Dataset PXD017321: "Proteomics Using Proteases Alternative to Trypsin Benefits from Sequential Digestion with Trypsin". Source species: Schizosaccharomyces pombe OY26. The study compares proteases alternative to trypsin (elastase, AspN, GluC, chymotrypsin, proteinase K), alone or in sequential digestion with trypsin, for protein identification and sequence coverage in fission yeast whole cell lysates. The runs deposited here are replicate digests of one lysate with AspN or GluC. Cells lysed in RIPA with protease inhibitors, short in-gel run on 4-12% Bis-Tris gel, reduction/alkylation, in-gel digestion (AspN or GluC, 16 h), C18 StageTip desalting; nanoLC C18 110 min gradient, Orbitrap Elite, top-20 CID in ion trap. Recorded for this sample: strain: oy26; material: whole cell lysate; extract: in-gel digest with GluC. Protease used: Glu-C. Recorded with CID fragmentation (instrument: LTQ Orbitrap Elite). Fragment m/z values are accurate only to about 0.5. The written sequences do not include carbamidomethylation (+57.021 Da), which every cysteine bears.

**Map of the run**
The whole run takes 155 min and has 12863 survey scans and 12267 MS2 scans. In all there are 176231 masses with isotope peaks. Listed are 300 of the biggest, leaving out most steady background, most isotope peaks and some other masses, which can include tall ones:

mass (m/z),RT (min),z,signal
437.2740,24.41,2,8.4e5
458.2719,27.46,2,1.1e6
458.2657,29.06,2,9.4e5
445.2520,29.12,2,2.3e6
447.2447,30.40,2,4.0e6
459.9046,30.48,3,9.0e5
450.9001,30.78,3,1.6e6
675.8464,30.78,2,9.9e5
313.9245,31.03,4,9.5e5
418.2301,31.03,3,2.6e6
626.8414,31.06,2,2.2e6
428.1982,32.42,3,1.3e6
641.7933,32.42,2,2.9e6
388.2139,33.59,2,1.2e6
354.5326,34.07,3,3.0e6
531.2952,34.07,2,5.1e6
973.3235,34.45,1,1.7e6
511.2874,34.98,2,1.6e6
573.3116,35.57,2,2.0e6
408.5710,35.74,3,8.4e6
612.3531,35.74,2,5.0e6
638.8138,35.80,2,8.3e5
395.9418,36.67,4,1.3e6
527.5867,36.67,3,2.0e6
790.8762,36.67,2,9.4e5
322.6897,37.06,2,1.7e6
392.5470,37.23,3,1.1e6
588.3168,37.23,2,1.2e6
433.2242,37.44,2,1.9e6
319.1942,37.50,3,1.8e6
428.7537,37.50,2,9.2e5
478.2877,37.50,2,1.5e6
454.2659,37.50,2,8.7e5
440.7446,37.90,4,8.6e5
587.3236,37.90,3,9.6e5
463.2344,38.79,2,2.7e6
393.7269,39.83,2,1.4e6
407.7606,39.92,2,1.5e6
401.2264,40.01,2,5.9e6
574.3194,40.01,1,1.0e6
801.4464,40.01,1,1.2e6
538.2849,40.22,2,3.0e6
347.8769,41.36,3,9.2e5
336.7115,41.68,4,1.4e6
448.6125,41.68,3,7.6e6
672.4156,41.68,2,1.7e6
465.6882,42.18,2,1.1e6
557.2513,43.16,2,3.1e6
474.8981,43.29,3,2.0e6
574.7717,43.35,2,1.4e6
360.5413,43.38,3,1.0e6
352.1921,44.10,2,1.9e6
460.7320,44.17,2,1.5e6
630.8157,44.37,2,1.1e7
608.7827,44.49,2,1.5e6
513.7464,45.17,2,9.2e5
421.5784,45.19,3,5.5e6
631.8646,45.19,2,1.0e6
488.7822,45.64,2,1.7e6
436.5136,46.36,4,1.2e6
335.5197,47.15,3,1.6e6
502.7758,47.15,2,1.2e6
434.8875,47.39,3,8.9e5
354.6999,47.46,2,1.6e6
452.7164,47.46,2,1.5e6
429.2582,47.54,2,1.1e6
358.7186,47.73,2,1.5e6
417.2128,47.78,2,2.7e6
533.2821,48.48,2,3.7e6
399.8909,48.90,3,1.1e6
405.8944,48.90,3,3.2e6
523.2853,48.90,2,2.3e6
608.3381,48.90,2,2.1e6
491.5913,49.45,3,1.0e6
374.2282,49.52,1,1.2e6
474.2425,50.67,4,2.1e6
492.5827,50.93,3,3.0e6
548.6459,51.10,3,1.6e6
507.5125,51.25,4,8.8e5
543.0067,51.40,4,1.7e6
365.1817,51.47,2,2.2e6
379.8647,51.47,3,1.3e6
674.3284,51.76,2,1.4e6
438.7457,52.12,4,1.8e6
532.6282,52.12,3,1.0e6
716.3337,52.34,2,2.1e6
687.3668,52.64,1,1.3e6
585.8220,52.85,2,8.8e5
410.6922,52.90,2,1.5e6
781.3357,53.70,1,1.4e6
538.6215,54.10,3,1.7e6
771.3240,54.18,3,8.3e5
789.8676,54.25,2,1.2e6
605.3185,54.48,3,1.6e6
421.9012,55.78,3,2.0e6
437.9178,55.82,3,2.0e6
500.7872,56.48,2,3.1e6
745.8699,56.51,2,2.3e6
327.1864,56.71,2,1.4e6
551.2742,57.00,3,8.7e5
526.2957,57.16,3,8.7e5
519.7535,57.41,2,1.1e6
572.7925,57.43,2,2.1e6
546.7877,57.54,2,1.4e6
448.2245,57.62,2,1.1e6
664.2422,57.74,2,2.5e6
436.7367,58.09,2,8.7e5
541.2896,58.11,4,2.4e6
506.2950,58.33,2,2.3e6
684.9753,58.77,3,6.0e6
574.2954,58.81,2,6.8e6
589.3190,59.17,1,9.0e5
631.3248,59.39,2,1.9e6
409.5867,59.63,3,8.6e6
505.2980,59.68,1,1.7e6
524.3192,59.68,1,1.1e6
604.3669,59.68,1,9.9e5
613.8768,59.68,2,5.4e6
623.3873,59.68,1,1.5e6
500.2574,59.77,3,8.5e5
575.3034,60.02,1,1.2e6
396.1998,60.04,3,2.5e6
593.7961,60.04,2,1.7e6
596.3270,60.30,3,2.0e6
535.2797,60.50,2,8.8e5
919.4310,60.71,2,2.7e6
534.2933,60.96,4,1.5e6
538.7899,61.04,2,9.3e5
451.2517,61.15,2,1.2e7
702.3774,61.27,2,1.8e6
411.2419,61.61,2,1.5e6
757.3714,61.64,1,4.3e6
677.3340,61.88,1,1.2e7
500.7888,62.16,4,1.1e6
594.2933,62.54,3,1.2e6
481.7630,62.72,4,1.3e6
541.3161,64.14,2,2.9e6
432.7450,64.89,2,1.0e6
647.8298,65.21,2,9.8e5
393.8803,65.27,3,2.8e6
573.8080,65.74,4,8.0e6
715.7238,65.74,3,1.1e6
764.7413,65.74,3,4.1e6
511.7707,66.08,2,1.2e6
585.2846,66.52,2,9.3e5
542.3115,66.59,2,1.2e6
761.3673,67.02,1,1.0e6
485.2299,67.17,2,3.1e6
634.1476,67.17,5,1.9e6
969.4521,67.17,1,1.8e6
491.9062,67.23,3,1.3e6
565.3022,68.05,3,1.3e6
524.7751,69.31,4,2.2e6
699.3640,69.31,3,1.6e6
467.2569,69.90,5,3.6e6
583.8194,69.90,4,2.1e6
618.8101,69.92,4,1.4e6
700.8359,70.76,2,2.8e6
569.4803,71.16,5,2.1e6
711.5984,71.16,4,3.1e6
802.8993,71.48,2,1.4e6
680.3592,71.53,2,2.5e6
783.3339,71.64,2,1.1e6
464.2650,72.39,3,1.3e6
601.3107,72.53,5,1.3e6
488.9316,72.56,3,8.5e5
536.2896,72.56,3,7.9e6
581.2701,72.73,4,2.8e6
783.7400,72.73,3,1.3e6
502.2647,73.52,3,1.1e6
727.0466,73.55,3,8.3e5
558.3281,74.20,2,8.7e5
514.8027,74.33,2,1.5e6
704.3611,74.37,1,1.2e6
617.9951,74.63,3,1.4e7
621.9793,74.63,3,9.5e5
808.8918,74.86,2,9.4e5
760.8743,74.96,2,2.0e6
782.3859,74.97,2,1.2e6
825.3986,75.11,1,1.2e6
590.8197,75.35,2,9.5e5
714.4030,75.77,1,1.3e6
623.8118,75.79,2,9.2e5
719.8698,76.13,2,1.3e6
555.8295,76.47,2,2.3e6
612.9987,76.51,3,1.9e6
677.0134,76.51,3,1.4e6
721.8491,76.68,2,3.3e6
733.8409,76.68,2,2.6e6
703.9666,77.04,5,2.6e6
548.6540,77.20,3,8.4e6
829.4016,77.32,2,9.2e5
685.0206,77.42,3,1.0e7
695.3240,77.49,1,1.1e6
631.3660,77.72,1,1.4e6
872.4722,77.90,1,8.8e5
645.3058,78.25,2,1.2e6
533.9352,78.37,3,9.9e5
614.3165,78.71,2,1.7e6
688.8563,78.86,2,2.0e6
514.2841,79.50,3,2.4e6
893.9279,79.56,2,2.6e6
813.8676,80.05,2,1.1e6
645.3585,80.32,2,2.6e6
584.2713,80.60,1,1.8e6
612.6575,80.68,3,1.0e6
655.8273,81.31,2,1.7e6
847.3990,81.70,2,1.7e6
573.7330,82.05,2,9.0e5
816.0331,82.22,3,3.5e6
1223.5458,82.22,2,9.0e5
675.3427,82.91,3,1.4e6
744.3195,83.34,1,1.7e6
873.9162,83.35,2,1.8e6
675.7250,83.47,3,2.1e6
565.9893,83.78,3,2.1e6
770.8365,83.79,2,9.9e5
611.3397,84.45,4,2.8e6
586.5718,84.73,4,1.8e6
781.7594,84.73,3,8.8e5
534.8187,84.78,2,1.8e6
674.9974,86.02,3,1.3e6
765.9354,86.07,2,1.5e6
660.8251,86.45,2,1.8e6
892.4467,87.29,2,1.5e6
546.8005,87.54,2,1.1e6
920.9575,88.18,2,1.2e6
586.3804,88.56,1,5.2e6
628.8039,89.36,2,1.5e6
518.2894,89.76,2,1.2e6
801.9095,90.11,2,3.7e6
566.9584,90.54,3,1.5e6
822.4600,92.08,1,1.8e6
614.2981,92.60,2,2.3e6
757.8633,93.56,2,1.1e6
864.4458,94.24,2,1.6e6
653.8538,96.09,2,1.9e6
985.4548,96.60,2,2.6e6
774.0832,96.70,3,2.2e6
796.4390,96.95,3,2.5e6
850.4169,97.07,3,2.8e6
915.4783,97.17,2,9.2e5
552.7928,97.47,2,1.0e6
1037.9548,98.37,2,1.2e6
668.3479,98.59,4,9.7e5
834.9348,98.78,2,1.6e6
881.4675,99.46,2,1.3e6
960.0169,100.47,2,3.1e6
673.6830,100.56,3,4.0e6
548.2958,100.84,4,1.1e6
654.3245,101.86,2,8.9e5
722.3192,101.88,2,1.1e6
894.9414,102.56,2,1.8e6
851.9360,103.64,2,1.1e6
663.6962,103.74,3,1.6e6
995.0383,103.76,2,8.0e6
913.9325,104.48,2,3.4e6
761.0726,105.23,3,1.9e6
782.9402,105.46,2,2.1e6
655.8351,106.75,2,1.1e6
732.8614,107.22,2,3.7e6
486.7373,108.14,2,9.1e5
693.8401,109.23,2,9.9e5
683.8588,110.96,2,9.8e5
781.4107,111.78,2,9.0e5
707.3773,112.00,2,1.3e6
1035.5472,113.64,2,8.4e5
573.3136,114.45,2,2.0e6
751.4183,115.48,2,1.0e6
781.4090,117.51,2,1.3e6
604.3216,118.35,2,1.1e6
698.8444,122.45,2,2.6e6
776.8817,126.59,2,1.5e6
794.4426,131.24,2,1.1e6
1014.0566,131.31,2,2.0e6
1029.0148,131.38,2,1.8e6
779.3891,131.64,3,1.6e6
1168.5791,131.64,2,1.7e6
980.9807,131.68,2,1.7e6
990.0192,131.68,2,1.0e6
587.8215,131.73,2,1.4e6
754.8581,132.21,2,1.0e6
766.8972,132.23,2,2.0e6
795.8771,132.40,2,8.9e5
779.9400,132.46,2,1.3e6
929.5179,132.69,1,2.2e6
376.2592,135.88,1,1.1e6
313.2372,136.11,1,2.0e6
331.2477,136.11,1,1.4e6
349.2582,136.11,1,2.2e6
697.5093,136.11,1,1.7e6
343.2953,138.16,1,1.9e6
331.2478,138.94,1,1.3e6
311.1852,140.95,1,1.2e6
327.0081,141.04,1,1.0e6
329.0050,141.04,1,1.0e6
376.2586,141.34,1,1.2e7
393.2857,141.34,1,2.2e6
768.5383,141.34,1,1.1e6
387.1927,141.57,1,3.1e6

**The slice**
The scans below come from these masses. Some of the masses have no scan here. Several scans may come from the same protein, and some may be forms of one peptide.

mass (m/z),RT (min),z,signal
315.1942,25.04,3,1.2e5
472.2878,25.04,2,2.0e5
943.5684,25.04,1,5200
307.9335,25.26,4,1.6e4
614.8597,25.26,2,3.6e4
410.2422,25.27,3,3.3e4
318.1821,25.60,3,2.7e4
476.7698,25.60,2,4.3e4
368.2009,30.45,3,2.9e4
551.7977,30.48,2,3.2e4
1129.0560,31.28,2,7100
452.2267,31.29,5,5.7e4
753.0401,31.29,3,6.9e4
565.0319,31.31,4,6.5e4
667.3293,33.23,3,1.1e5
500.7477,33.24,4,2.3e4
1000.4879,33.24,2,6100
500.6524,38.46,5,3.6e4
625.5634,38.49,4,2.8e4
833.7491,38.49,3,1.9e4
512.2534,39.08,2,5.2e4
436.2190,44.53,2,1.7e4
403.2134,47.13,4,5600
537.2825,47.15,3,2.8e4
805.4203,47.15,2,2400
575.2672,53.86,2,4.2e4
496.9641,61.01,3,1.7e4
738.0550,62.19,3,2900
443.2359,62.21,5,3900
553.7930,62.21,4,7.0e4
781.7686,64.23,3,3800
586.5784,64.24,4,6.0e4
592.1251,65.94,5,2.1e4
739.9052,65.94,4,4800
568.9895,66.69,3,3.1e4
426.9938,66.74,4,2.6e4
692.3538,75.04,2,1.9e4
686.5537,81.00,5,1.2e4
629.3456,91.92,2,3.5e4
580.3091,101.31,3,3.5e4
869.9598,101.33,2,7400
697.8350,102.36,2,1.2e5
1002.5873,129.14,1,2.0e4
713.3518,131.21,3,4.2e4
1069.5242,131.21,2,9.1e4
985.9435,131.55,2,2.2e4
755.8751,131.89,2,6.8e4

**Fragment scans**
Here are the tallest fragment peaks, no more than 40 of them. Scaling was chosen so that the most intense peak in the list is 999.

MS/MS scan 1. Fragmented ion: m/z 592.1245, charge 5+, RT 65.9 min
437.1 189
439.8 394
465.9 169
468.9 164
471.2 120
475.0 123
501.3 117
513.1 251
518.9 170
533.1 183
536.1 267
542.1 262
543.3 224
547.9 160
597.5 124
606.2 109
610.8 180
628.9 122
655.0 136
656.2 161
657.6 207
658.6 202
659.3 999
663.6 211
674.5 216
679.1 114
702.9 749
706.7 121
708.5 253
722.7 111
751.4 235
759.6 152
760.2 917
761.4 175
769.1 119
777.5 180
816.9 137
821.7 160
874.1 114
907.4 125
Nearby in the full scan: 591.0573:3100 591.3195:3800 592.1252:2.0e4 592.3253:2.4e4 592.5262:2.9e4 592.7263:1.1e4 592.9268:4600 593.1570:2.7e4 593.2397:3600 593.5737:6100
Possible sequences:
#1 KTTPGEKKVLQDLDSPALKSYNPKAVE [90%]
Explained peaks: 659.3: y(12)++; 663.6: b(12)++ or y(18)+++; 760.2: y(14)++; 777.5: b(14)++; 874.1: y(16)++; 907.4: y(8)

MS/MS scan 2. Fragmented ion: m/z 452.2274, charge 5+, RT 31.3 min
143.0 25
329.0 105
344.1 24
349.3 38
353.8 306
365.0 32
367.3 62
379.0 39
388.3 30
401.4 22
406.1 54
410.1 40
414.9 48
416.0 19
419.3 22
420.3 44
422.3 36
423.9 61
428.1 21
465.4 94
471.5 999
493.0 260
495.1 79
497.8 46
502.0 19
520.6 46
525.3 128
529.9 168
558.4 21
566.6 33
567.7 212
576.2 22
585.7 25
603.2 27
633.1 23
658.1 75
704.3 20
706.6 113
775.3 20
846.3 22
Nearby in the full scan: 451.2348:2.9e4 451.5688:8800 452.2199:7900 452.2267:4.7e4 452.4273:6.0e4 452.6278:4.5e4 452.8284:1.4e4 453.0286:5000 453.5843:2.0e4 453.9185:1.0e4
Possible sequences:
#1 AAQSKDSSAPGSGEPRPKTEKE [90%]
Explained peaks: 143.0: b(2); 465.4: y(13)-H2O+++; 471.5: y(13)+++; 493.0: y(8)++; 658.1: y(12)++; 706.6: y(13)++; 775.3: b(8); 846.3: b(9)

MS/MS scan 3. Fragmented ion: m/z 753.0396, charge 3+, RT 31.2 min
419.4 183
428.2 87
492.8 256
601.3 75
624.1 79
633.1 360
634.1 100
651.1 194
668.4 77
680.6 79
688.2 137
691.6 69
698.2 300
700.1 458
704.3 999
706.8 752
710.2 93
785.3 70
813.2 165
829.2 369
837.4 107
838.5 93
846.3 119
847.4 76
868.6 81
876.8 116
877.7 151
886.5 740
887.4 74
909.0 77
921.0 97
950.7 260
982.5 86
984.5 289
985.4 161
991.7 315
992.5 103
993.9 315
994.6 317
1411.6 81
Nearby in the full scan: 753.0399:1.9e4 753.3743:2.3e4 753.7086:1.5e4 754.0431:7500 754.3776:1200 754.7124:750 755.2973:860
The same neutral mass as scan 2, in a different charge state and at about the same time. Shared peaks include that scan's b(9), y(8)++ and y(13)++.
Possible sequences:
#1 AAQSKDSSAPGSGEPRPKTEKE [99%]
Explained peaks: 492.8: y(8)++; 601.3: b(6); 688.2: b(7); 704.3: b(21)+++; 706.8: y(13)++; 785.3: y(15)++; 829.2: y(16)++; 846.3: b(9); 847.4: b(9) isotope; 876.8: b(18)++; 886.5: y(17)++; 950.7: y(18)++; 982.5: b(20)-H2O++ or b(11)-H2O; 984.5: y(8); 985.4: y(8) isotope; 991.7: b(20)++; 993.9: y(19)++; 1411.6: y(13)

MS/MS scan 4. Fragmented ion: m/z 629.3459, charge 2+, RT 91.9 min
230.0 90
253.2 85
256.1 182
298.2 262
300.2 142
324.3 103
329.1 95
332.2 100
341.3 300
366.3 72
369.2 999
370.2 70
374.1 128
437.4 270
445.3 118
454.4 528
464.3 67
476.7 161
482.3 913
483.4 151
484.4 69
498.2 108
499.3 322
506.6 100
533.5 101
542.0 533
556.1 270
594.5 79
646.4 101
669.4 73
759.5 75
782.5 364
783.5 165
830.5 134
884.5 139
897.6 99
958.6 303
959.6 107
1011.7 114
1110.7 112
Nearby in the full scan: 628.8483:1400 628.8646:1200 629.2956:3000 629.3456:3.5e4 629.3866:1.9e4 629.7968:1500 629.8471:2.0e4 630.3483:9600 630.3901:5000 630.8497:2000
Possible sequences:
#1 LWKALGLDNVE [99%]
Explained peaks: 300.2: b(2); 482.3: b(4)-NH3; 483.4: b(4)-NH3 isotope; 499.3: b(4); 506.6: b(9)++; 556.1: b(10)++; 594.5: b(5)-H2O; 646.4: y(6); 669.4: b(6); 759.5: y(7); 782.5: b(7); 783.5: b(7) isotope; 830.5: y(8); 897.6: b(8); 958.6: y(9); 959.6: y(9) isotope; 1011.7: b(9); 1110.7: b(10)

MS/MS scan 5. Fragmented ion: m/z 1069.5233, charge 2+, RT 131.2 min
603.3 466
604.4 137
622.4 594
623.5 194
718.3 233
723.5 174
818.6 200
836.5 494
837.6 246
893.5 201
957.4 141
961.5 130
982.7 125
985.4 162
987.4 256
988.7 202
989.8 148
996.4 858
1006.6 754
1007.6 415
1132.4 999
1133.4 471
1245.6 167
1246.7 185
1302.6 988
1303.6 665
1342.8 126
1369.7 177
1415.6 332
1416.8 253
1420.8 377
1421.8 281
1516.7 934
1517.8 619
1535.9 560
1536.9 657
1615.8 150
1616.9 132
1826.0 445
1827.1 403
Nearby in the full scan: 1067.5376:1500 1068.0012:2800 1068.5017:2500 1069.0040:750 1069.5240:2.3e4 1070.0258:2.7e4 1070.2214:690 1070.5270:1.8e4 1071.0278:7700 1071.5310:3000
Possible sequences:
#1 LGAAPLVTLGLGNDQDPDGWE [99%]
Explained peaks: 603.3: y(5); 622.4: b(7); 623.5: b(7) isotope; 718.3: y(6); 723.5: b(8); 818.6: b(9)-H2O; 836.5: b(9); 837.6: b(9) isotope; 893.5: b(10); 961.5: y(8); 988.7: b(11)-H2O; 989.8: b(11)-H2O isotope; 1006.6: b(11); 1007.6: b(11) isotope; 1132.4: y(10); 1133.4: y(10) isotope; 1245.6: y(11); 1302.6: y(12); 1303.6: y(12) isotope; 1415.6: y(13); 1420.8: b(15); 1421.8: b(15) isotope; 1516.7: y(14); 1517.8: y(14) isotope; 1535.9: b(16); 1536.9: b(16) isotope; 1615.8: y(15) or b(17)-NH3; 1826.0: y(17); 1827.1: y(17) isotope

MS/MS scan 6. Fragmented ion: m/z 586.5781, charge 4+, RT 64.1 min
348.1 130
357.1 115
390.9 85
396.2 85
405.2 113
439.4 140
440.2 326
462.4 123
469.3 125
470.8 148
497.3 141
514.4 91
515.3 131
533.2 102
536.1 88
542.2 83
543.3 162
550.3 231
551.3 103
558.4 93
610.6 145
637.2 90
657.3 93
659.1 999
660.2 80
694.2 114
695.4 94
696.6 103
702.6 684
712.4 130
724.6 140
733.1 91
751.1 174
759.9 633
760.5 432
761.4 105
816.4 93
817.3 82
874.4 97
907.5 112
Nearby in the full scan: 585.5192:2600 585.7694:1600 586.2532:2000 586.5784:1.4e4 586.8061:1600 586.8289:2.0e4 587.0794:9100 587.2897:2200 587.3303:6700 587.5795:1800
Relative to scan 1, this peptide measures about 613.30 Da lighter. Shared peaks include that scan's y(8), y(12)++ and y(14)++. Shifted by that mass, divided by the ion's charge: that scan's b(14)++ to 470.8 (b(8)++ here).
Possible sequences:
#1 KKVLQDLDSPALKSYNPKAVE [99%]
Explained peaks: 469.3: b(4); 470.8: b(8)++; 514.4: b(9)++; 543.3: y(5); 610.6: y(11)++; 657.3: y(6); 659.1: y(12)++; 696.6: y(19)+++; 702.6: y(13)++; 712.4: b(6); 759.9: y(14)++; 816.4: y(15)++; 907.5: y(8)

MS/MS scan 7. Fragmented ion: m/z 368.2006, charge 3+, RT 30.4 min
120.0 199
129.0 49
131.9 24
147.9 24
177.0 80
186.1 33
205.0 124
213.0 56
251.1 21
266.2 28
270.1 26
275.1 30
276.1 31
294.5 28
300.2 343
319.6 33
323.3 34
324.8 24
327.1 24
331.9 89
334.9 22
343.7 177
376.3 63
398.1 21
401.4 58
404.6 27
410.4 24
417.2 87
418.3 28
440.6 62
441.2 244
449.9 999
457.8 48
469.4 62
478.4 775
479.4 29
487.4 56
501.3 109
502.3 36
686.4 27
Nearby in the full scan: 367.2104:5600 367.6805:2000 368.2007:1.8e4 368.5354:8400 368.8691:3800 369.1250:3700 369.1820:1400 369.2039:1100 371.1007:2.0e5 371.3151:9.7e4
Possible sequences:
#1 FGPDGKPKKE [99%]
Explained peaks: 120.0: imm F; 147.9: y(1); 177.0: a(2); 205.0: b(2); 276.1: y(2); 300.2: y(8)+++; 343.7: y(6)++; 401.4: y(7)++; 417.2: b(4); 418.3: b(4) isotope; 441.2: y(8)-NH3++ or y(8)-H2O++; 449.9: y(8)++; 478.4: y(9)++ or b(9)++; 501.3: y(4); 502.3: y(4) isotope; 686.4: y(6)

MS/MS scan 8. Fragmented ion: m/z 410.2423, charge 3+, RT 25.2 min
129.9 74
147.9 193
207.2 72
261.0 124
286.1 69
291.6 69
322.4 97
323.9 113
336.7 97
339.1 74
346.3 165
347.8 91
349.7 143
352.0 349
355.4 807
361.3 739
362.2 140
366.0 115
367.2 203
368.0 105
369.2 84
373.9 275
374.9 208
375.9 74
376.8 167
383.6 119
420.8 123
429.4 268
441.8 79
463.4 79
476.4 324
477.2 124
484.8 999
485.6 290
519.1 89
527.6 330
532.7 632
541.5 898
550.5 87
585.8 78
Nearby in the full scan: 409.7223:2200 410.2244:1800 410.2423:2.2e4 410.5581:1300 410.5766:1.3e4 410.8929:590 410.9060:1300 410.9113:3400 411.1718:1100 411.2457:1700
Possible sequences:
#1 RERQKAAKLE [99%]
Explained peaks: 147.9: y(1); 261.0: y(2); 286.1: b(2); 323.9: b(8)+++; 349.7: b(5)++; 361.3: b(9)+++; 420.8: b(7)++; 463.4: y(8)-H2O++; 484.8: b(8)++; 541.5: b(9)++

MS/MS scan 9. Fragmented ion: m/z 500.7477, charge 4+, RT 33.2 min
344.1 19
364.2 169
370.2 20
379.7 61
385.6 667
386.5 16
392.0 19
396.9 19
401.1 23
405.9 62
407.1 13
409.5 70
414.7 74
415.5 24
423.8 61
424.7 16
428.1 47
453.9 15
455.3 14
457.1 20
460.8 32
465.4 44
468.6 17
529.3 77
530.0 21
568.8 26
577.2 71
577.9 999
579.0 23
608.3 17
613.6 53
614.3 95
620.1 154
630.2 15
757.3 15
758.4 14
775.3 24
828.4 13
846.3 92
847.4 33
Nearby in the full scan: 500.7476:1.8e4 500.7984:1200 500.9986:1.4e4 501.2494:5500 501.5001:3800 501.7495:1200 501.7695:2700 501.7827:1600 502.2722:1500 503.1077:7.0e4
Compared with scan 3, the neutral mass is about 257.14 Da lighter. The peaks in common include that scan's b(9). Shifted by that mass, divided by the ion's charge: that scan's y(8)++ to 364.2 (y(6)++ here), y(13)++ to 577.9 (y(11)++ here).
Possible sequences:
#1 AAQSKDSSAPGSGEPRPKTE [90%]
Explained peaks: 364.2: y(6)++; 385.6: y(11)+++; 423.8: b(9)++; 529.3: y(10)++; 577.9: y(11)++; 614.3: y(18)-H2O+++ or y(18)-NH3+++; 620.1: y(18)+++; 775.3: b(8); 846.3: b(9); 847.4: b(9) isotope

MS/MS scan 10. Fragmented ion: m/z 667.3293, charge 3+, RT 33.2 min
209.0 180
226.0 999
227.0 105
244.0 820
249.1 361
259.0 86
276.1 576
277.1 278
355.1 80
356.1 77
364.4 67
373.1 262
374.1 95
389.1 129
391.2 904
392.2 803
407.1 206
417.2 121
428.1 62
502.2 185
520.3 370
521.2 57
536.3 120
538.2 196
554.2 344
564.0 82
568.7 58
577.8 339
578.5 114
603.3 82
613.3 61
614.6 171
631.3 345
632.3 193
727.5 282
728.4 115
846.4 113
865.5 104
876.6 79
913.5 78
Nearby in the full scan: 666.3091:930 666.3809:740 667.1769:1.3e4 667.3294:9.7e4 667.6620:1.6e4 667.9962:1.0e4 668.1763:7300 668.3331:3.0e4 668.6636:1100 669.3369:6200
Same neutral mass as scan 9, at another charge and at about the same time. The peaks in common include scan 9's b(9), y(6)++ and y(11)++.
Possible sequences:
#1 AAQSKDSSAPGSGEPRPKTE [90%]
Explained peaks: 244.0: b(5)++; 249.1: y(2); 364.4: y(6)++; 568.7: y(11)-H2O++; 577.8: y(11)++; 727.5: y(6); 728.4: y(6) isotope; 846.4: b(9); 865.5: y(17)++; 876.6: b(18)++; 913.5: y(8)

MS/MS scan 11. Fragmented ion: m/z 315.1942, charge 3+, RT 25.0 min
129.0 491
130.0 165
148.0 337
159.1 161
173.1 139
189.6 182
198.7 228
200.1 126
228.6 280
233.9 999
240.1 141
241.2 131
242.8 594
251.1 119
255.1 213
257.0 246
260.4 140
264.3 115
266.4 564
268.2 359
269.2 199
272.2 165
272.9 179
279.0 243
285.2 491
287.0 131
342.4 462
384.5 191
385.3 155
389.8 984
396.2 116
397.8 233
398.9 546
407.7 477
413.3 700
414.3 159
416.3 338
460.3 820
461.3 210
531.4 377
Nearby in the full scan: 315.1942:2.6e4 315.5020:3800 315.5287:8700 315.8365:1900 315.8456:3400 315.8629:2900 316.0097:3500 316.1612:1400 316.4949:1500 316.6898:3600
Against scan 8, the neutral mass is about 285.14 Da lighter. Shared peaks include that scan's y(1). Moved by the same mass, divided by the ion's charge: that scan's b(8)++ to 342.4 (b(6)++ here), b(9)++ to 398.9 (b(7)++ here).
Possible sequences:
#1 RQKAAKLE [99%]
Explained peaks: 148.0: y(1); 242.8: b(4)++; 266.4: y(5)++; 285.2: b(2); 342.4: b(6)++; 396.2: b(3)-NH3; 398.9: b(7)++; 413.3: b(3); 414.3: b(3) isotope; 460.3: y(4); 461.3: y(4) isotope; 531.4: y(5)

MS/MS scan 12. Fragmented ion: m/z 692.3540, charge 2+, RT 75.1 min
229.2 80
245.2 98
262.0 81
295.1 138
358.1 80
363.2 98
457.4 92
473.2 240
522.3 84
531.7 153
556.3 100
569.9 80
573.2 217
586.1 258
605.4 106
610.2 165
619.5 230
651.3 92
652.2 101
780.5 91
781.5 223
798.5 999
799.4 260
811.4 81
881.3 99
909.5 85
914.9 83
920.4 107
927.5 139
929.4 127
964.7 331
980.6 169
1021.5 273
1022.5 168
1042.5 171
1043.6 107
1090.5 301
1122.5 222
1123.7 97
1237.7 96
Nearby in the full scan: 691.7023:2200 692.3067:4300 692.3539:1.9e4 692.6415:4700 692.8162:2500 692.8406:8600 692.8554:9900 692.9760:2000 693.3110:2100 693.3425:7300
Possible sequences:
#1 IDIDEPKPITNE [99%]
Explained peaks: 229.2: b(2); 262.0: y(2); 363.2: y(3); 522.3: y(9)++; 556.3: y(5)-NH3; 573.2: y(5); 586.1: b(5); 798.5: y(7); 799.4: y(7) isotope; 811.4: b(7); 927.5: y(8); 1021.5: b(9); 1022.5: b(9) isotope; 1042.5: y(9); 1043.6: y(9) isotope; 1122.5: b(10); 1123.7: b(10) isotope

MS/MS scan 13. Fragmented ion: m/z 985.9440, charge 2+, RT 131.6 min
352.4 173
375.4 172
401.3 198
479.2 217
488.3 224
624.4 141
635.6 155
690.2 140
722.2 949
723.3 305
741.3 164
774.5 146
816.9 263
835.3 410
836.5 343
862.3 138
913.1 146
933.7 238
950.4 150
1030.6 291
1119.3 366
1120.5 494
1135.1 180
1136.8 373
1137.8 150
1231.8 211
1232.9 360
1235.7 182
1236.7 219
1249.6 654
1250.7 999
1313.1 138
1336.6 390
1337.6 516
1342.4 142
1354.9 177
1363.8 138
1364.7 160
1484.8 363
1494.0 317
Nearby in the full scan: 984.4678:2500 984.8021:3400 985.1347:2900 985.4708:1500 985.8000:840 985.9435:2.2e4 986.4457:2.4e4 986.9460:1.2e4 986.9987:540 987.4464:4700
Possible sequences:
#1 FINIFTDDGLLNENCGE [99%]
Explained peaks: 375.4: b(3); 479.2: y(4); 488.3: b(4); 635.6: b(5); 722.2: y(6); 723.3: y(6) isotope; 835.3: y(7); 1120.5: y(10); 1136.8: b(10); 1137.8: b(10) isotope; 1231.8: b(11)-H2O; 1235.7: y(11); 1249.6: b(11); 1336.6: y(12); 1363.8: b(12)

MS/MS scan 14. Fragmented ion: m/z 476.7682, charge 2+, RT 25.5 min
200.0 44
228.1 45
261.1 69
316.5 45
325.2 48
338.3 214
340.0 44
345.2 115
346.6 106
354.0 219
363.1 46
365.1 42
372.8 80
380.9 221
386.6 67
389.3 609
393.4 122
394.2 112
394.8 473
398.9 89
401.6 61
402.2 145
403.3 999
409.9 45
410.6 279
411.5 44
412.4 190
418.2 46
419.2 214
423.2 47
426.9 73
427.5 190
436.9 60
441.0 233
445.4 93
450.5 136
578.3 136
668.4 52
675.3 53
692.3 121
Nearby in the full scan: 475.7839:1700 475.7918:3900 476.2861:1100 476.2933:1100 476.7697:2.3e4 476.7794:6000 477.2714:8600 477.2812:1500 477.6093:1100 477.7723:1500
Possible sequences:
#1 VGKRHNLE [99%]
Explained peaks: 261.1: y(2); 398.9: y(6)++; 403.3: b(7)++; 423.2: b(4)-H2O; 427.5: y(7)++; 578.3: b(5); 668.4: y(5); 675.3: b(6)-NH3; 692.3: b(6)

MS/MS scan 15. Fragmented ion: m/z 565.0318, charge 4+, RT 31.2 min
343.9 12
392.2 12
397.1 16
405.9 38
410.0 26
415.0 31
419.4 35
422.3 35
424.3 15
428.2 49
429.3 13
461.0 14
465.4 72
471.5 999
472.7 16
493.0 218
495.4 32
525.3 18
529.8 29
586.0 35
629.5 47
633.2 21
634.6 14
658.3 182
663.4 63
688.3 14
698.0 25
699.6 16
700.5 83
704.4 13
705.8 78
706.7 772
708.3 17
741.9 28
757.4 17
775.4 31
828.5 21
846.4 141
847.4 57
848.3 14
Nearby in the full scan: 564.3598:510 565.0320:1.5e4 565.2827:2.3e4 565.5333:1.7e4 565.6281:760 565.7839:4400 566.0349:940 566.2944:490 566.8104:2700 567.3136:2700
Same neutral mass as scan 3, at another charge and at about the same time. Recurring here: that scan's b(9), y(8)++ and y(13)++.
Possible sequences:
#1 AAQSKDSSAPGSGEPRPKTEKE [99%]
Explained peaks: 471.5: y(13)+++; 493.0: y(8)++; 629.5: y(11)++; 706.7: y(13)++; 741.9: y(14)++; 775.4: b(8); 828.5: b(9)-H2O; 846.4: b(9); 847.4: b(9) isotope

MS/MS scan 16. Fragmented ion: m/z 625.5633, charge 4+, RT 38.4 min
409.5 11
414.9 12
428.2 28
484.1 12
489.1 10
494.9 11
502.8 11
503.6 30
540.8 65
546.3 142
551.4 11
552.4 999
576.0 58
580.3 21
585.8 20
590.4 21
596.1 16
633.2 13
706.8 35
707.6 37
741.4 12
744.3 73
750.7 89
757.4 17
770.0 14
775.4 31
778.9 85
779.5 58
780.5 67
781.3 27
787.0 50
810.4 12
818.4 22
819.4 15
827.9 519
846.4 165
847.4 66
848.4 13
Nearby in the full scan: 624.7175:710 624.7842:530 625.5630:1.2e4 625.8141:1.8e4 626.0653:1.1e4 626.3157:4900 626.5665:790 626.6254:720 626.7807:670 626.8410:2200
Against scan 2, this peptide measures about 242.12 Da heavier. The peaks in common include that scan's b(8) and b(9). Moved by the same mass, divided by the ion's charge: scan 2's y(12)++ to 778.9 (y(14)++ here), y(13)++ to 827.9 (y(15)++ here), y(13)+++ to 552.4 (y(15)+++ here).
Possible sequences:
#1 AAQSKDSSAPGSGEPRPKTEKELE [90%]
Explained peaks: 546.3: y(15)-H2O+++ or y(15)-NH3+++; 552.4: y(15)+++; 706.8: y(12)++; 750.7: y(13)++; 775.4: b(8); 778.9: y(14)++; 827.9: y(15)++; 846.4: b(9); 847.4: b(9) isotope

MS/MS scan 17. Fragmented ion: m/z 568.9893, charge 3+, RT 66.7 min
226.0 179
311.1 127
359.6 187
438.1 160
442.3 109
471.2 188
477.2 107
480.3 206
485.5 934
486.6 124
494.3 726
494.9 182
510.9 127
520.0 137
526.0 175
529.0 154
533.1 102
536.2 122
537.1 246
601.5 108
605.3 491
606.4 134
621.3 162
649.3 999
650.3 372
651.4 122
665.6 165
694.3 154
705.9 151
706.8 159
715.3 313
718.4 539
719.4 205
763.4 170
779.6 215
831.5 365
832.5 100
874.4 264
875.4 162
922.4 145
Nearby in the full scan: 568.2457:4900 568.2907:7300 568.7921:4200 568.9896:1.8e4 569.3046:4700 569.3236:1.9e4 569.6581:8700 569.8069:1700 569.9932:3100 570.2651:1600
Possible sequences:
#1 SERYLPKLITKVEE [99%]
Explained peaks: 359.6: y(6)++; 438.1: b(7)++ or b(11)-H2O+++; 477.2: b(12)+++; 480.3: y(8)++; 485.5: b(8)-H2O++; 494.3: b(8)++; 520.0: y(9)-H2O++ or b(13)+++; 529.0: y(9)++; 536.2: b(4); 601.5: b(10)++; 605.3: y(5); 606.4: y(5) isotope; 621.3: a(5); 649.3: b(5); 650.3: b(5) isotope; 665.6: b(11)++; 705.9: b(12)-H2O++; 715.3: b(12)++; 718.4: y(6); 719.4: y(6) isotope; 779.6: b(13)++; 831.5: y(7); 832.5: y(7) isotope; 874.4: b(7); 875.4: b(7) isotope

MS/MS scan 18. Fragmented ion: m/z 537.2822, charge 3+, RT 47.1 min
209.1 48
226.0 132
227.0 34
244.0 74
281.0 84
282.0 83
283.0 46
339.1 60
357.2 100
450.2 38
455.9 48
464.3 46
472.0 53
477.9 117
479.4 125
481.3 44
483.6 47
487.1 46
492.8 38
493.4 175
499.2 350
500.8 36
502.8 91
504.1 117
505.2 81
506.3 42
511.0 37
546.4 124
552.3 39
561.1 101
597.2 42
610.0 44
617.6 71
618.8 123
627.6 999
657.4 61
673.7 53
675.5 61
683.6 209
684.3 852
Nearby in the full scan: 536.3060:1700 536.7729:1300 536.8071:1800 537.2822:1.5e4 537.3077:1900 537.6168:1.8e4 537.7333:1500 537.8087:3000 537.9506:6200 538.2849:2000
Possible sequences:
#1 DKIYYNRPGKQLD [99%]
Explained peaks: 226.0: b(2)-H2O; 244.0: b(2); 281.0: y(5)++; 339.1: b(3)-H2O; 357.2: b(3); 464.3: y(8)++; 499.2: y(12)+++; 627.6: y(10)++; 657.4: y(6); 684.3: y(11)++

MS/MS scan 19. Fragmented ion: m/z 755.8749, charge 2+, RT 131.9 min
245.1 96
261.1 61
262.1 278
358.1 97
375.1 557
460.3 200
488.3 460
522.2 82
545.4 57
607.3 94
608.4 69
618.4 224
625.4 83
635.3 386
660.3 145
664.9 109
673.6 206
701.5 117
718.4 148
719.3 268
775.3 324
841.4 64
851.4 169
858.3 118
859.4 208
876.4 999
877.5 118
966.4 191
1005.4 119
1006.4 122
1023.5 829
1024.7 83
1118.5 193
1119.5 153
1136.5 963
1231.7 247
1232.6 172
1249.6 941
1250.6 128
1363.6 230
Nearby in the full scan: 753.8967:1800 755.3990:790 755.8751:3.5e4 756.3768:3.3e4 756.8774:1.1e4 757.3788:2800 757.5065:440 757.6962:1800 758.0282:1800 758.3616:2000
Against scan 13, the neutral mass is about 460.14 Da lighter. Recurring here: that scan's b(5) and b(11). Moved by the same mass: scan 13's y(6) to 262.1 (y(2) here), y(7) to 375.1 (y(3) here), y(10) to 660.3 (y(6) here), y(11) to 775.3 (y(7) here), y(12) to 876.4 (y(8) here).
Possible sequences:
#1 FINIFTDDGLLNE [99%]
Explained peaks: 245.1: y(2)-NH3; 261.1: b(2); 262.1: y(2); 358.1: y(3)-NH3 or b(3)-NH3; 375.1: y(3); 460.3: a(4); 488.3: y(4) or b(4); 545.4: y(5); 607.3: a(5); 618.4: b(5)-NH3; 635.3: b(5); 660.3: y(6); 718.4: b(6)-H2O; 719.3: b(6)-NH3; 775.3: y(7); 851.4: b(7); 858.3: y(8)-H2O; 859.4: y(8)-NH3; 876.4: y(8); 877.5: y(8) isotope; 966.4: b(8); 1005.4: b(9)-H2O or y(9)-H2O; 1006.4: b(9)-NH3 or y(9)-NH3; 1023.5: y(9); 1118.5: b(10)-H2O or y(10)-H2O; 1136.5: y(10); 1231.7: b(11)-H2O; 1249.6: b(11); 1250.6: y(11); 1363.6: y(12) or b(12)

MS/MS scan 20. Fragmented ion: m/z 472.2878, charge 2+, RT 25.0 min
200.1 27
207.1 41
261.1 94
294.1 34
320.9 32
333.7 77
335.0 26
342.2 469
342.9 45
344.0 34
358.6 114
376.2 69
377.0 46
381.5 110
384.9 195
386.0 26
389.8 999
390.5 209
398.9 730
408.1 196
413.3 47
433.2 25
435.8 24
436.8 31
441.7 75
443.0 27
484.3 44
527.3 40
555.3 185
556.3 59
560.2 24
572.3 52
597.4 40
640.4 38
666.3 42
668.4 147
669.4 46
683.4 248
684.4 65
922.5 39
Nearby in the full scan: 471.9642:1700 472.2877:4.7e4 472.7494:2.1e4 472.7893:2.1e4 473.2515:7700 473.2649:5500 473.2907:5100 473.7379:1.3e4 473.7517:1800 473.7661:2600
The same neutral mass as scan 11, at another charge and at about the same time. Recurring here: scan 11's b(3), b(6)++ and b(7)++.
Possible sequences:
#1 RQKAAKLE [98%]
Explained peaks: 261.1: y(2); 342.2: b(6)++; 389.8: b(7)-H2O++; 398.9: b(7)++; 413.3: b(3); 484.3: b(4); 555.3: b(5); 556.3: b(5) isotope; 683.4: b(6); 684.4: b(6) isotope

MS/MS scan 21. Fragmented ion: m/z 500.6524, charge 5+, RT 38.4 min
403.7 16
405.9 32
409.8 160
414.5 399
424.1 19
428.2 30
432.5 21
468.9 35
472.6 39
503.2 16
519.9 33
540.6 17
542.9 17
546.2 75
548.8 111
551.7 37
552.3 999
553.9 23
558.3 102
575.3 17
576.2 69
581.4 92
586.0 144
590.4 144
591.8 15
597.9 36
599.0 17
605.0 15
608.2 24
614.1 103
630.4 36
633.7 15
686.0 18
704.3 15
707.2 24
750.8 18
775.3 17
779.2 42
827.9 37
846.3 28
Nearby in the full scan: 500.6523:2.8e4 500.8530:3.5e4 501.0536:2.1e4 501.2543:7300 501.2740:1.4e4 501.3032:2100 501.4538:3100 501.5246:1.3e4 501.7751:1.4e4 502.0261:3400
Compared with scan 2, the neutral mass is about 242.12 Da heavier. The peaks in common include that scan's b(9). Shifted by that mass, divided by the ion's charge: scan 2's y(8)++ to 614.1 (y(10)++ here), y(13)+++ to 552.3 (y(15)+++ here).
Possible sequences:
#1 AAQSKDSSAPGSGEPRPKTEKELE [90%]
Explained peaks: 552.3: y(15)+++; 614.1: y(10)++; 846.3: b(9)

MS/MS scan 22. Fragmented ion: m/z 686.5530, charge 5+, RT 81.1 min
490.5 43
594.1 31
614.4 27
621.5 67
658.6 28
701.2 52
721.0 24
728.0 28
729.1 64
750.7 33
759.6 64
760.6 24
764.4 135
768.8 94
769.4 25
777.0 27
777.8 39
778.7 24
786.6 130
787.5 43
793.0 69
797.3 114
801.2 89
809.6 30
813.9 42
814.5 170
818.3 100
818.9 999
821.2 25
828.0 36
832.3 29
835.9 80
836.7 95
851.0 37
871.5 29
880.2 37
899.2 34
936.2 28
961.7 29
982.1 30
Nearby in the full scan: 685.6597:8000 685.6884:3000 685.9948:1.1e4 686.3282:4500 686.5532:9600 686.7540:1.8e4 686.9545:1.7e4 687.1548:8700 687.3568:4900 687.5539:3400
Possible sequences:
#1 SASIQSLIKKCKTLSIVDNTFDSDKCVKNE [90%]
Explained peaks: 786.6: y(13)++; 814.5: b(15)-H2O++; 835.9: y(14)++; 880.2: b(16)++

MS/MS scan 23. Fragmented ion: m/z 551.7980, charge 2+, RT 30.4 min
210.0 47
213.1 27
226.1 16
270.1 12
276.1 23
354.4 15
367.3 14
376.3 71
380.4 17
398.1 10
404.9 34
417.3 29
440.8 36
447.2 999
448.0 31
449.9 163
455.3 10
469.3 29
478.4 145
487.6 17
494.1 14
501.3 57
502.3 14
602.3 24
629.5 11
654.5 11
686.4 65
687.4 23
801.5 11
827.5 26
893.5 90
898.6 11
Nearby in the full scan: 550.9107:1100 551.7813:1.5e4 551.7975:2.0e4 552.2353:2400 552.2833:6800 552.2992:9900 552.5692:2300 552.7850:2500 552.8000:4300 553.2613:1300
The same neutral mass as scan 7, at another charge and at about the same time. The peaks in common include scan 7's b(4), y(2), y(4), y(6) and y(8)++.
Possible sequences:
#1 FGPDGKPKKE [99%]
Explained peaks: 276.1: y(2); 417.3: b(4); 440.8: y(8)-H2O++; 449.9: y(8)++; 478.4: y(9)++ or b(9)++; 501.3: y(4); 502.3: y(4) isotope; 602.3: b(6); 686.4: y(6); 687.4: y(6) isotope; 827.5: b(8)

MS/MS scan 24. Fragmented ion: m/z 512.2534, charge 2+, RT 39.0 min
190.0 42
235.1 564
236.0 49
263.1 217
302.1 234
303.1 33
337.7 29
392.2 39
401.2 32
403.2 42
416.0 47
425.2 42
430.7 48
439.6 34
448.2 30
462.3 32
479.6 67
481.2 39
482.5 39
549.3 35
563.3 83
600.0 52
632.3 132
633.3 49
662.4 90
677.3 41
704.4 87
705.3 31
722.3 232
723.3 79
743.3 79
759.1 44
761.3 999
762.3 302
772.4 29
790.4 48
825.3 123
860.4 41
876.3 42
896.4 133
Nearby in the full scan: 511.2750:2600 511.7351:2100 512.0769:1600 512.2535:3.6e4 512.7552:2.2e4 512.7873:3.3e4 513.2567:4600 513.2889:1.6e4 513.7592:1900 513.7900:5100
Possible sequences:
#1 YVEKTTPGE [99%]
Explained peaks: 235.1: a(2); 263.1: b(2); 302.1: y(3); 392.2: b(3); 403.2: y(4); 430.7: y(8)++; 632.3: y(6); 633.3: y(6) isotope; 704.4: b(6)-H2O; 722.3: b(6); 723.3: b(6) isotope; 743.3: y(7)-H2O; 761.3: y(7); 762.3: y(7) isotope; 860.4: y(8); 876.3: b(8)

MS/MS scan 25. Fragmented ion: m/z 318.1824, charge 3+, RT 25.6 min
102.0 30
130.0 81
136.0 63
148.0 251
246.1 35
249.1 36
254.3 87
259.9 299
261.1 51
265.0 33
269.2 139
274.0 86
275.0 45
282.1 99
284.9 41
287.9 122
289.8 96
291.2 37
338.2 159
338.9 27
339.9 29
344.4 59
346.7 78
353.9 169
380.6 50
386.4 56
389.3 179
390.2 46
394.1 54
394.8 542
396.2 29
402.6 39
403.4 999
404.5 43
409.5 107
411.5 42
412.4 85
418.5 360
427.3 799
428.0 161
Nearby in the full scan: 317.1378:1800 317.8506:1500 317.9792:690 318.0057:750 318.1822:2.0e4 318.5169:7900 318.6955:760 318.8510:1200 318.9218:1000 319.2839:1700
Possible sequences:
#1 VGKRHNLE [99%]
Explained peaks: 130.0: y(1)-H2O; 148.0: y(1); 289.8: b(5)++; 346.7: b(6)++; 403.4: b(7)++; 427.3: y(7)++

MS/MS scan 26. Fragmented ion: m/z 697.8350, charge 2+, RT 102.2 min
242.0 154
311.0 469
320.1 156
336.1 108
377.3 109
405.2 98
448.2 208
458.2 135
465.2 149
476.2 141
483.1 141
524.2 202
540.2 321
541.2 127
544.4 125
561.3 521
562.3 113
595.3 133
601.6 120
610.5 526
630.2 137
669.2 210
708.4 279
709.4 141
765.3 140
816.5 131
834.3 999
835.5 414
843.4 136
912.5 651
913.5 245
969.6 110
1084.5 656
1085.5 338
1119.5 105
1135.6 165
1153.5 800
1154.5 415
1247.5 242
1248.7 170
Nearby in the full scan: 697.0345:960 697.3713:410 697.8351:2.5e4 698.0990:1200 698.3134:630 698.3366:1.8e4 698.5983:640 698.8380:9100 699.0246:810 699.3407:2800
Possible sequences:
#1 LKYGVFGFGDYE [99%]
Explained peaks: 242.0: b(2); 311.0: y(2); 377.3: a(3); 405.2: b(3); 465.2: y(4)-H2O; 483.1: y(4); 544.4: b(5)-NH3; 561.3: b(5); 562.3: b(5) isotope; 630.2: y(5); 669.2: y(6)-H2O; 708.4: b(6); 709.4: b(6) isotope; 765.3: b(7); 834.3: y(7); 835.5: y(7) isotope; 912.5: b(8); 913.5: b(8) isotope; 969.6: b(9); 1084.5: b(10); 1085.5: b(10) isotope; 1153.5: y(10); 1154.5: y(10) isotope; 1247.5: b(11)

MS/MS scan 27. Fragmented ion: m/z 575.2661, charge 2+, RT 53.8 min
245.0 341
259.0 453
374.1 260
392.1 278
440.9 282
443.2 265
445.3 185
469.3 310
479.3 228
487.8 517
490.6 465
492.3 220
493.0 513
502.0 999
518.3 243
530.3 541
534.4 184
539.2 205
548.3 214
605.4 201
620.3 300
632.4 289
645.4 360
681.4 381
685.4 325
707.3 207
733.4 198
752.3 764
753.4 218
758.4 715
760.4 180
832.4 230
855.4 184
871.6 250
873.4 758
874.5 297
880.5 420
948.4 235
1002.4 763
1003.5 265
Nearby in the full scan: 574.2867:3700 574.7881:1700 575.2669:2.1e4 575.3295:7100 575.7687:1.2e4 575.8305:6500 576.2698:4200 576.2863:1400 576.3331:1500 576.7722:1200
Possible sequences:
#1 NSKLSDLDEE [99%]
Explained peaks: 374.1: y(3)-H2O; 392.1: y(3); 443.2: b(4); 502.0: b(9)++; 518.3: y(9)++; 530.3: b(5); 620.3: y(5); 645.4: b(6); 707.3: y(6); 758.4: b(7); 855.4: b(8)-H2O; 873.4: b(8); 874.5: b(8) isotope; 948.4: y(8); 1002.4: b(9); 1003.5: b(9) isotope

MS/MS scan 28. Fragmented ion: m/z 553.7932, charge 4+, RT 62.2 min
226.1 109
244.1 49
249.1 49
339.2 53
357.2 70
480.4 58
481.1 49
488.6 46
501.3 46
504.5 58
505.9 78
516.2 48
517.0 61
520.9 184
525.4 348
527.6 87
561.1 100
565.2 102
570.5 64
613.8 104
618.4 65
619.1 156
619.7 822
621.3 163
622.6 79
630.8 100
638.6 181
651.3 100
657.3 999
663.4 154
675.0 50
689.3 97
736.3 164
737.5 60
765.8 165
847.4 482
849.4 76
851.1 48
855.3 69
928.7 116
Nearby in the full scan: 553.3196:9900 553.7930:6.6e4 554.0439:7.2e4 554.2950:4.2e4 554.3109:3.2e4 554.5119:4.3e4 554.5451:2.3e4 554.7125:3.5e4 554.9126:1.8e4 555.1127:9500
Compared with scan 18, the neutral mass is about 602.32 Da heavier. Recurring here: that scan's b(2) and b(3). Moved by the same mass, divided by the ion's charge: that scan's y(8)++ to 765.8 (y(13)++ here), y(10)++ to 928.7 (y(15)++ here).
Possible sequences:
#1 DKIYYNRPGKQLDARFVE [99%]
Explained peaks: 226.1: b(2)-H2O; 244.1: b(2); 339.2: b(3)-H2O; 357.2: b(3); 565.2: y(14)+++; 618.4: b(10)++; 619.7: y(15)+++; 621.3: y(5); 630.8: y(11)++; 657.3: y(16)+++; 689.3: b(17)+++; 736.3: y(6); 737.5: y(6) isotope; 765.8: y(13)++; 847.4: y(14)++; 849.4: y(7); 928.7: y(15)++

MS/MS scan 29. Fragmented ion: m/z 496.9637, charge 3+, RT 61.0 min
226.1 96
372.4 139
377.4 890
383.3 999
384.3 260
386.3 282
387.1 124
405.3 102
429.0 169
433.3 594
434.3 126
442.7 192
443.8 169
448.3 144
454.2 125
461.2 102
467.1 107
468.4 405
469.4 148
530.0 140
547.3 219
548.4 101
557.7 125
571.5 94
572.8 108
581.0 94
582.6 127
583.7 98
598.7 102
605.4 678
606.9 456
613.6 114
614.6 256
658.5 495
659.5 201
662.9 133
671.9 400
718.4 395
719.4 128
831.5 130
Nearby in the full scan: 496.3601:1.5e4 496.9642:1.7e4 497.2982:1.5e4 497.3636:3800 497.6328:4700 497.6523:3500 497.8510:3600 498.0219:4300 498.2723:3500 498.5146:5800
Relative to scan 17, the neutral mass is about 216.08 Da lighter. Recurring here: that scan's y(5), y(6) and y(7). Moved by the same mass, divided by the ion's charge: that scan's b(5) to 433.3 (b(3) here), b(7) to 658.5 (b(5) here), b(8)++ to 386.3 (b(6)++ here), b(11)++ to 557.7 (b(9)++ here), b(12)++ to 606.9 (b(10)++ here).
Possible sequences:
#1 RYLPKLITKVEE [99%]
Explained peaks: 377.4: b(6)-H2O++; 386.3: b(6)++; 405.3: a(3) or b(10)+++; 433.3: b(3); 434.3: b(3) isotope; 557.7: b(9)++; 605.4: y(5); 606.9: b(10)++; 658.5: b(5); 659.5: b(5) isotope; 671.9: b(11)++; 718.4: y(6); 719.4: y(6) isotope; 831.5: y(7)

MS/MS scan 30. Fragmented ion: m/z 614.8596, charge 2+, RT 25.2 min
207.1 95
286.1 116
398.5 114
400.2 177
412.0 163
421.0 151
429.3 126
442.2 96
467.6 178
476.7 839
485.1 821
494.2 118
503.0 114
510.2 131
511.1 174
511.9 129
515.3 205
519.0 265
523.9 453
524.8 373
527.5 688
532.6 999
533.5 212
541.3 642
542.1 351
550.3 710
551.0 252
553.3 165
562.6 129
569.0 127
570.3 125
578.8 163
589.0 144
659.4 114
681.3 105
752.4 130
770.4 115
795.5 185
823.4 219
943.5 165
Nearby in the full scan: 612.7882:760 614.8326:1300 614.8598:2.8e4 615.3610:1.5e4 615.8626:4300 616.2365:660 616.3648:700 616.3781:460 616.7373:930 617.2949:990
Same neutral mass as scan 8, in a different charge state and at about the same time. Shared peaks include scan 8's b(2), b(7)++, b(8)++ and b(9)++.
Possible sequences:
#1 RERQKAAKLE [99%]
Explained peaks: 286.1: b(2); 421.0: b(7)++; 442.2: b(3); 485.1: b(8)++; 541.3: b(9)++; 553.3: b(4)-NH3; 659.4: y(6); 681.3: b(5)-NH3; 752.4: b(6)-NH3; 770.4: y(7)-NH3; 823.4: b(7)-NH3; 943.5: y(8)

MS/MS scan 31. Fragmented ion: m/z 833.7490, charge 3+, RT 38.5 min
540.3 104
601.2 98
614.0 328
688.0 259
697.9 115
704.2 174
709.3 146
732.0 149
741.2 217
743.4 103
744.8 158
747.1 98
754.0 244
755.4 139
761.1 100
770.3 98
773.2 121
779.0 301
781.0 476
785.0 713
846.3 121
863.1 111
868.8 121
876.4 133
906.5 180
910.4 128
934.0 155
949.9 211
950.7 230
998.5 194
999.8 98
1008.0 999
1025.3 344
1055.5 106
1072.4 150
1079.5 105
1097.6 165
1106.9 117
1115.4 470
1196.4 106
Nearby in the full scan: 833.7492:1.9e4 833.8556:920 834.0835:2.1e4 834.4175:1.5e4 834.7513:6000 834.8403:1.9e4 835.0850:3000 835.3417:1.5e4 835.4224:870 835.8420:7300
Compared with scan 2, this peptide measures about 242.12 Da heavier. The peaks in common include that scan's b(9). Moved by the same mass, divided by the ion's charge: that scan's y(8)++ to 614.0 (y(10)++ here), y(12)++ to 779.0 (y(14)++ here).
Possible sequences:
#1 AAQSKDSSAPGSGEPRPKTEKELE [90%]
Explained peaks: 601.2: b(6); 614.0: y(10)++; 704.2: b(21)+++; 779.0: y(14)++; 785.0: b(23)+++; 846.3: b(9); 863.1: y(16)++; 876.4: y(7); 906.5: y(17)++; 949.9: y(18)++; 1008.0: y(19)++; 1055.5: b(21)++; 1115.4: y(21)++

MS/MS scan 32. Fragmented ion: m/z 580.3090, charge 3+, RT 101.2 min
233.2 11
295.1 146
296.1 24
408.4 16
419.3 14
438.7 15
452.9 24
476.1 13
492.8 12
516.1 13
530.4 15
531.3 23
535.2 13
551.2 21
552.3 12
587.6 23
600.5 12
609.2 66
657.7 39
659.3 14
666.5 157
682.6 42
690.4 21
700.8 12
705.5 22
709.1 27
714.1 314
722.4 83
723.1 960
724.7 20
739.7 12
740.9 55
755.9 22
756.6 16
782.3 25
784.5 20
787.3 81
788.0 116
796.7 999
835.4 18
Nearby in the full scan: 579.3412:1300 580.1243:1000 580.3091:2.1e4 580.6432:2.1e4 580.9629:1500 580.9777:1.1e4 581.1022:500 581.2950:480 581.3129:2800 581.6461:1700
Possible sequences:
#1 DIKQASNFLRGTIFE [99%]
Explained peaks: 295.1: y(2); 452.9: b(8)++; 587.6: b(10)++; 666.5: b(12)++; 714.1: b(13)-H2O++; 722.4: y(6); 723.1: b(13)++; 755.9: y(13)++; 787.3: b(14)-H2O++; 796.7: b(14)++

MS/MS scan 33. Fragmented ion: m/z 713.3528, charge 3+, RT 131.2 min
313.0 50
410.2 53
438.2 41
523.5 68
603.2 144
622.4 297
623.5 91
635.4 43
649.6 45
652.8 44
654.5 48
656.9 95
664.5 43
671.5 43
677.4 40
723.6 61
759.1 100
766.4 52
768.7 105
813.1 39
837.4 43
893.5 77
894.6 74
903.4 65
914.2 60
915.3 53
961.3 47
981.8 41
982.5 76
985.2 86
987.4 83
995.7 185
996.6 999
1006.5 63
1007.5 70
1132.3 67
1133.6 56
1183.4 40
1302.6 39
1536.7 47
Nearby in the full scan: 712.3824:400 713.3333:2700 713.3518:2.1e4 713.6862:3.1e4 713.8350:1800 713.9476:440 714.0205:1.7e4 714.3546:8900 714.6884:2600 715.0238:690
The same neutral mass as scan 5, in a different charge state and at about the same time. Recurring here: that scan's b(7), b(8), b(10), b(11), y(5), y(8), y(10) and y(12).
Possible sequences:
#1 LGAAPLVTLGLGNDQDPDGWE [99%]
Explained peaks: 313.0: b(4); 410.2: b(5); 438.2: b(10)-H2O++; 603.2: y(5); 622.4: b(7); 623.5: b(7) isotope; 723.6: b(8); 759.1: b(16)-H2O++ or y(14)++; 768.7: b(16)++; 893.5: b(10); 961.3: y(8); 987.4: b(20)-H2O++ or b(20)-NH3++; 995.7: b(20)++; 1006.5: b(11); 1132.3: y(10); 1302.6: y(12)

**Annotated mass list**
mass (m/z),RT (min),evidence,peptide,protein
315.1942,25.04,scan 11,RQKAAKLE,vas2
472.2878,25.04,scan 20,RQKAAKLE,vas2
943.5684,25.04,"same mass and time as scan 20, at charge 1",RQKAAKLE,vas2
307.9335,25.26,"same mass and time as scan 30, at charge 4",RERQKAAKLE,vas2
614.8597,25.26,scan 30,RERQKAAKLE,vas2
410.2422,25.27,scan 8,RERQKAAKLE,vas2
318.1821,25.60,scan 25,VGKRHNLE,vas2
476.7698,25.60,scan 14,VGKRHNLE,vas2
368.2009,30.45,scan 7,FGPDGKPKKE,vas2
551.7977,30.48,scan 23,FGPDGKPKKE,vas2
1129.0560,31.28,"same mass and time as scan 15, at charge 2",AAQSKDSSAPGSGEPRPKTEKE,vas2
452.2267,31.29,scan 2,AAQSKDSSAPGSGEPRPKTEKE,vas2
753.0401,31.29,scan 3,AAQSKDSSAPGSGEPRPKTEKE,vas2
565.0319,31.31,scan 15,AAQSKDSSAPGSGEPRPKTEKE,vas2
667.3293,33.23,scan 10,AAQSKDSSAPGSGEPRPKTE,vas2
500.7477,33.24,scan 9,AAQSKDSSAPGSGEPRPKTE,vas2
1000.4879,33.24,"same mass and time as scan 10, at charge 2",AAQSKDSSAPGSGEPRPKTE,vas2
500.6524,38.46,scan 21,AAQSKDSSAPGSGEPRPKTEKELE,vas2
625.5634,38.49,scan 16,AAQSKDSSAPGSGEPRPKTEKELE,vas2
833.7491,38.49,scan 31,AAQSKDSSAPGSGEPRPKTEKELE,vas2
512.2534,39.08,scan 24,YVEKTTPGE,vas2
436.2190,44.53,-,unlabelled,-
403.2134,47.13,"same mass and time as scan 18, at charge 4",DKIYYNRPGKQLD,sir1
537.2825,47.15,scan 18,DKIYYNRPGKQLD,sir1
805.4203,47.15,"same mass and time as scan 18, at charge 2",DKIYYNRPGKQLD,sir1
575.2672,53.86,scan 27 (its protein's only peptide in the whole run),NSKLSDLDEE,nudc (rests on one peptide)
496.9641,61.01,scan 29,RYLPKLITKVEE,sir1
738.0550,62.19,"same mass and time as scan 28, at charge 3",DKIYYNRPGKQLDARFVE,sir1
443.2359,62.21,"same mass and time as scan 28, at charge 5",DKIYYNRPGKQLDARFVE,sir1
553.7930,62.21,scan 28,DKIYYNRPGKQLDARFVE,sir1
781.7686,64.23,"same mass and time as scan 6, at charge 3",KKVLQDLDSPALKSYNPKAVE,vas2
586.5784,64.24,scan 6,KKVLQDLDSPALKSYNPKAVE,vas2
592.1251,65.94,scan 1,KTTPGEKKVLQDLDSPALKSYNPKAVE,vas2
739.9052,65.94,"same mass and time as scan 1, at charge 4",KTTPGEKKVLQDLDSPALKSYNPKAVE,vas2
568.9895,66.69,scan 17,SERYLPKLITKVEE,sir1
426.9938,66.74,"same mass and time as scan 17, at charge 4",SERYLPKLITKVEE,sir1
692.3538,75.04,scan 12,IDIDEPKPITNE,sir1
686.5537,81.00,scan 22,SASIQSLIKKCKTLSIVDNTFDSDKCVKNE,vas2
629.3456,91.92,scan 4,LWKALGLDNVE,sir1
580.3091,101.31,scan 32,DIKQASNFLRGTIFE,sir1
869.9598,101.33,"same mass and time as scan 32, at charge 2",DIKQASNFLRGTIFE,sir1
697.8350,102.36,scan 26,LKYGVFGFGDYE,sir1
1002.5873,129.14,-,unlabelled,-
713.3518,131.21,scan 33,LGAAPLVTLGLGNDQDPDGWE,sir1
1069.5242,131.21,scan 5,LGAAPLVTLGLGNDQDPDGWE,sir1
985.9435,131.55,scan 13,FINIFTDDGLLNENCGE,vas2
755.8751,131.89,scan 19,FINIFTDDGLLNE,vas2

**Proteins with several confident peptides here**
- Scans 1, 2, 3, 6, 7, 8, 9, 10, 11, 13, 14, 15, 16, 19, 20, 21, 22, 23, 24, 25, 30 and 31: 13 peptides of Valine--tRNA ligase (vas2, O75005). These scans cover residues 8-41, 74-103, 120-129, 397-421 and 938-967 of its 980 residues.
- Scans 4, 5, 12, 17, 18, 26, 28, 29, 32 and 33: 9 peptides of Sulfite reductase [NADPH] subunit beta (sir1, Q1K9C2). These scans cover residues 809-820, 827-865, 875-912 and 1341-1354 of its 1473 residues.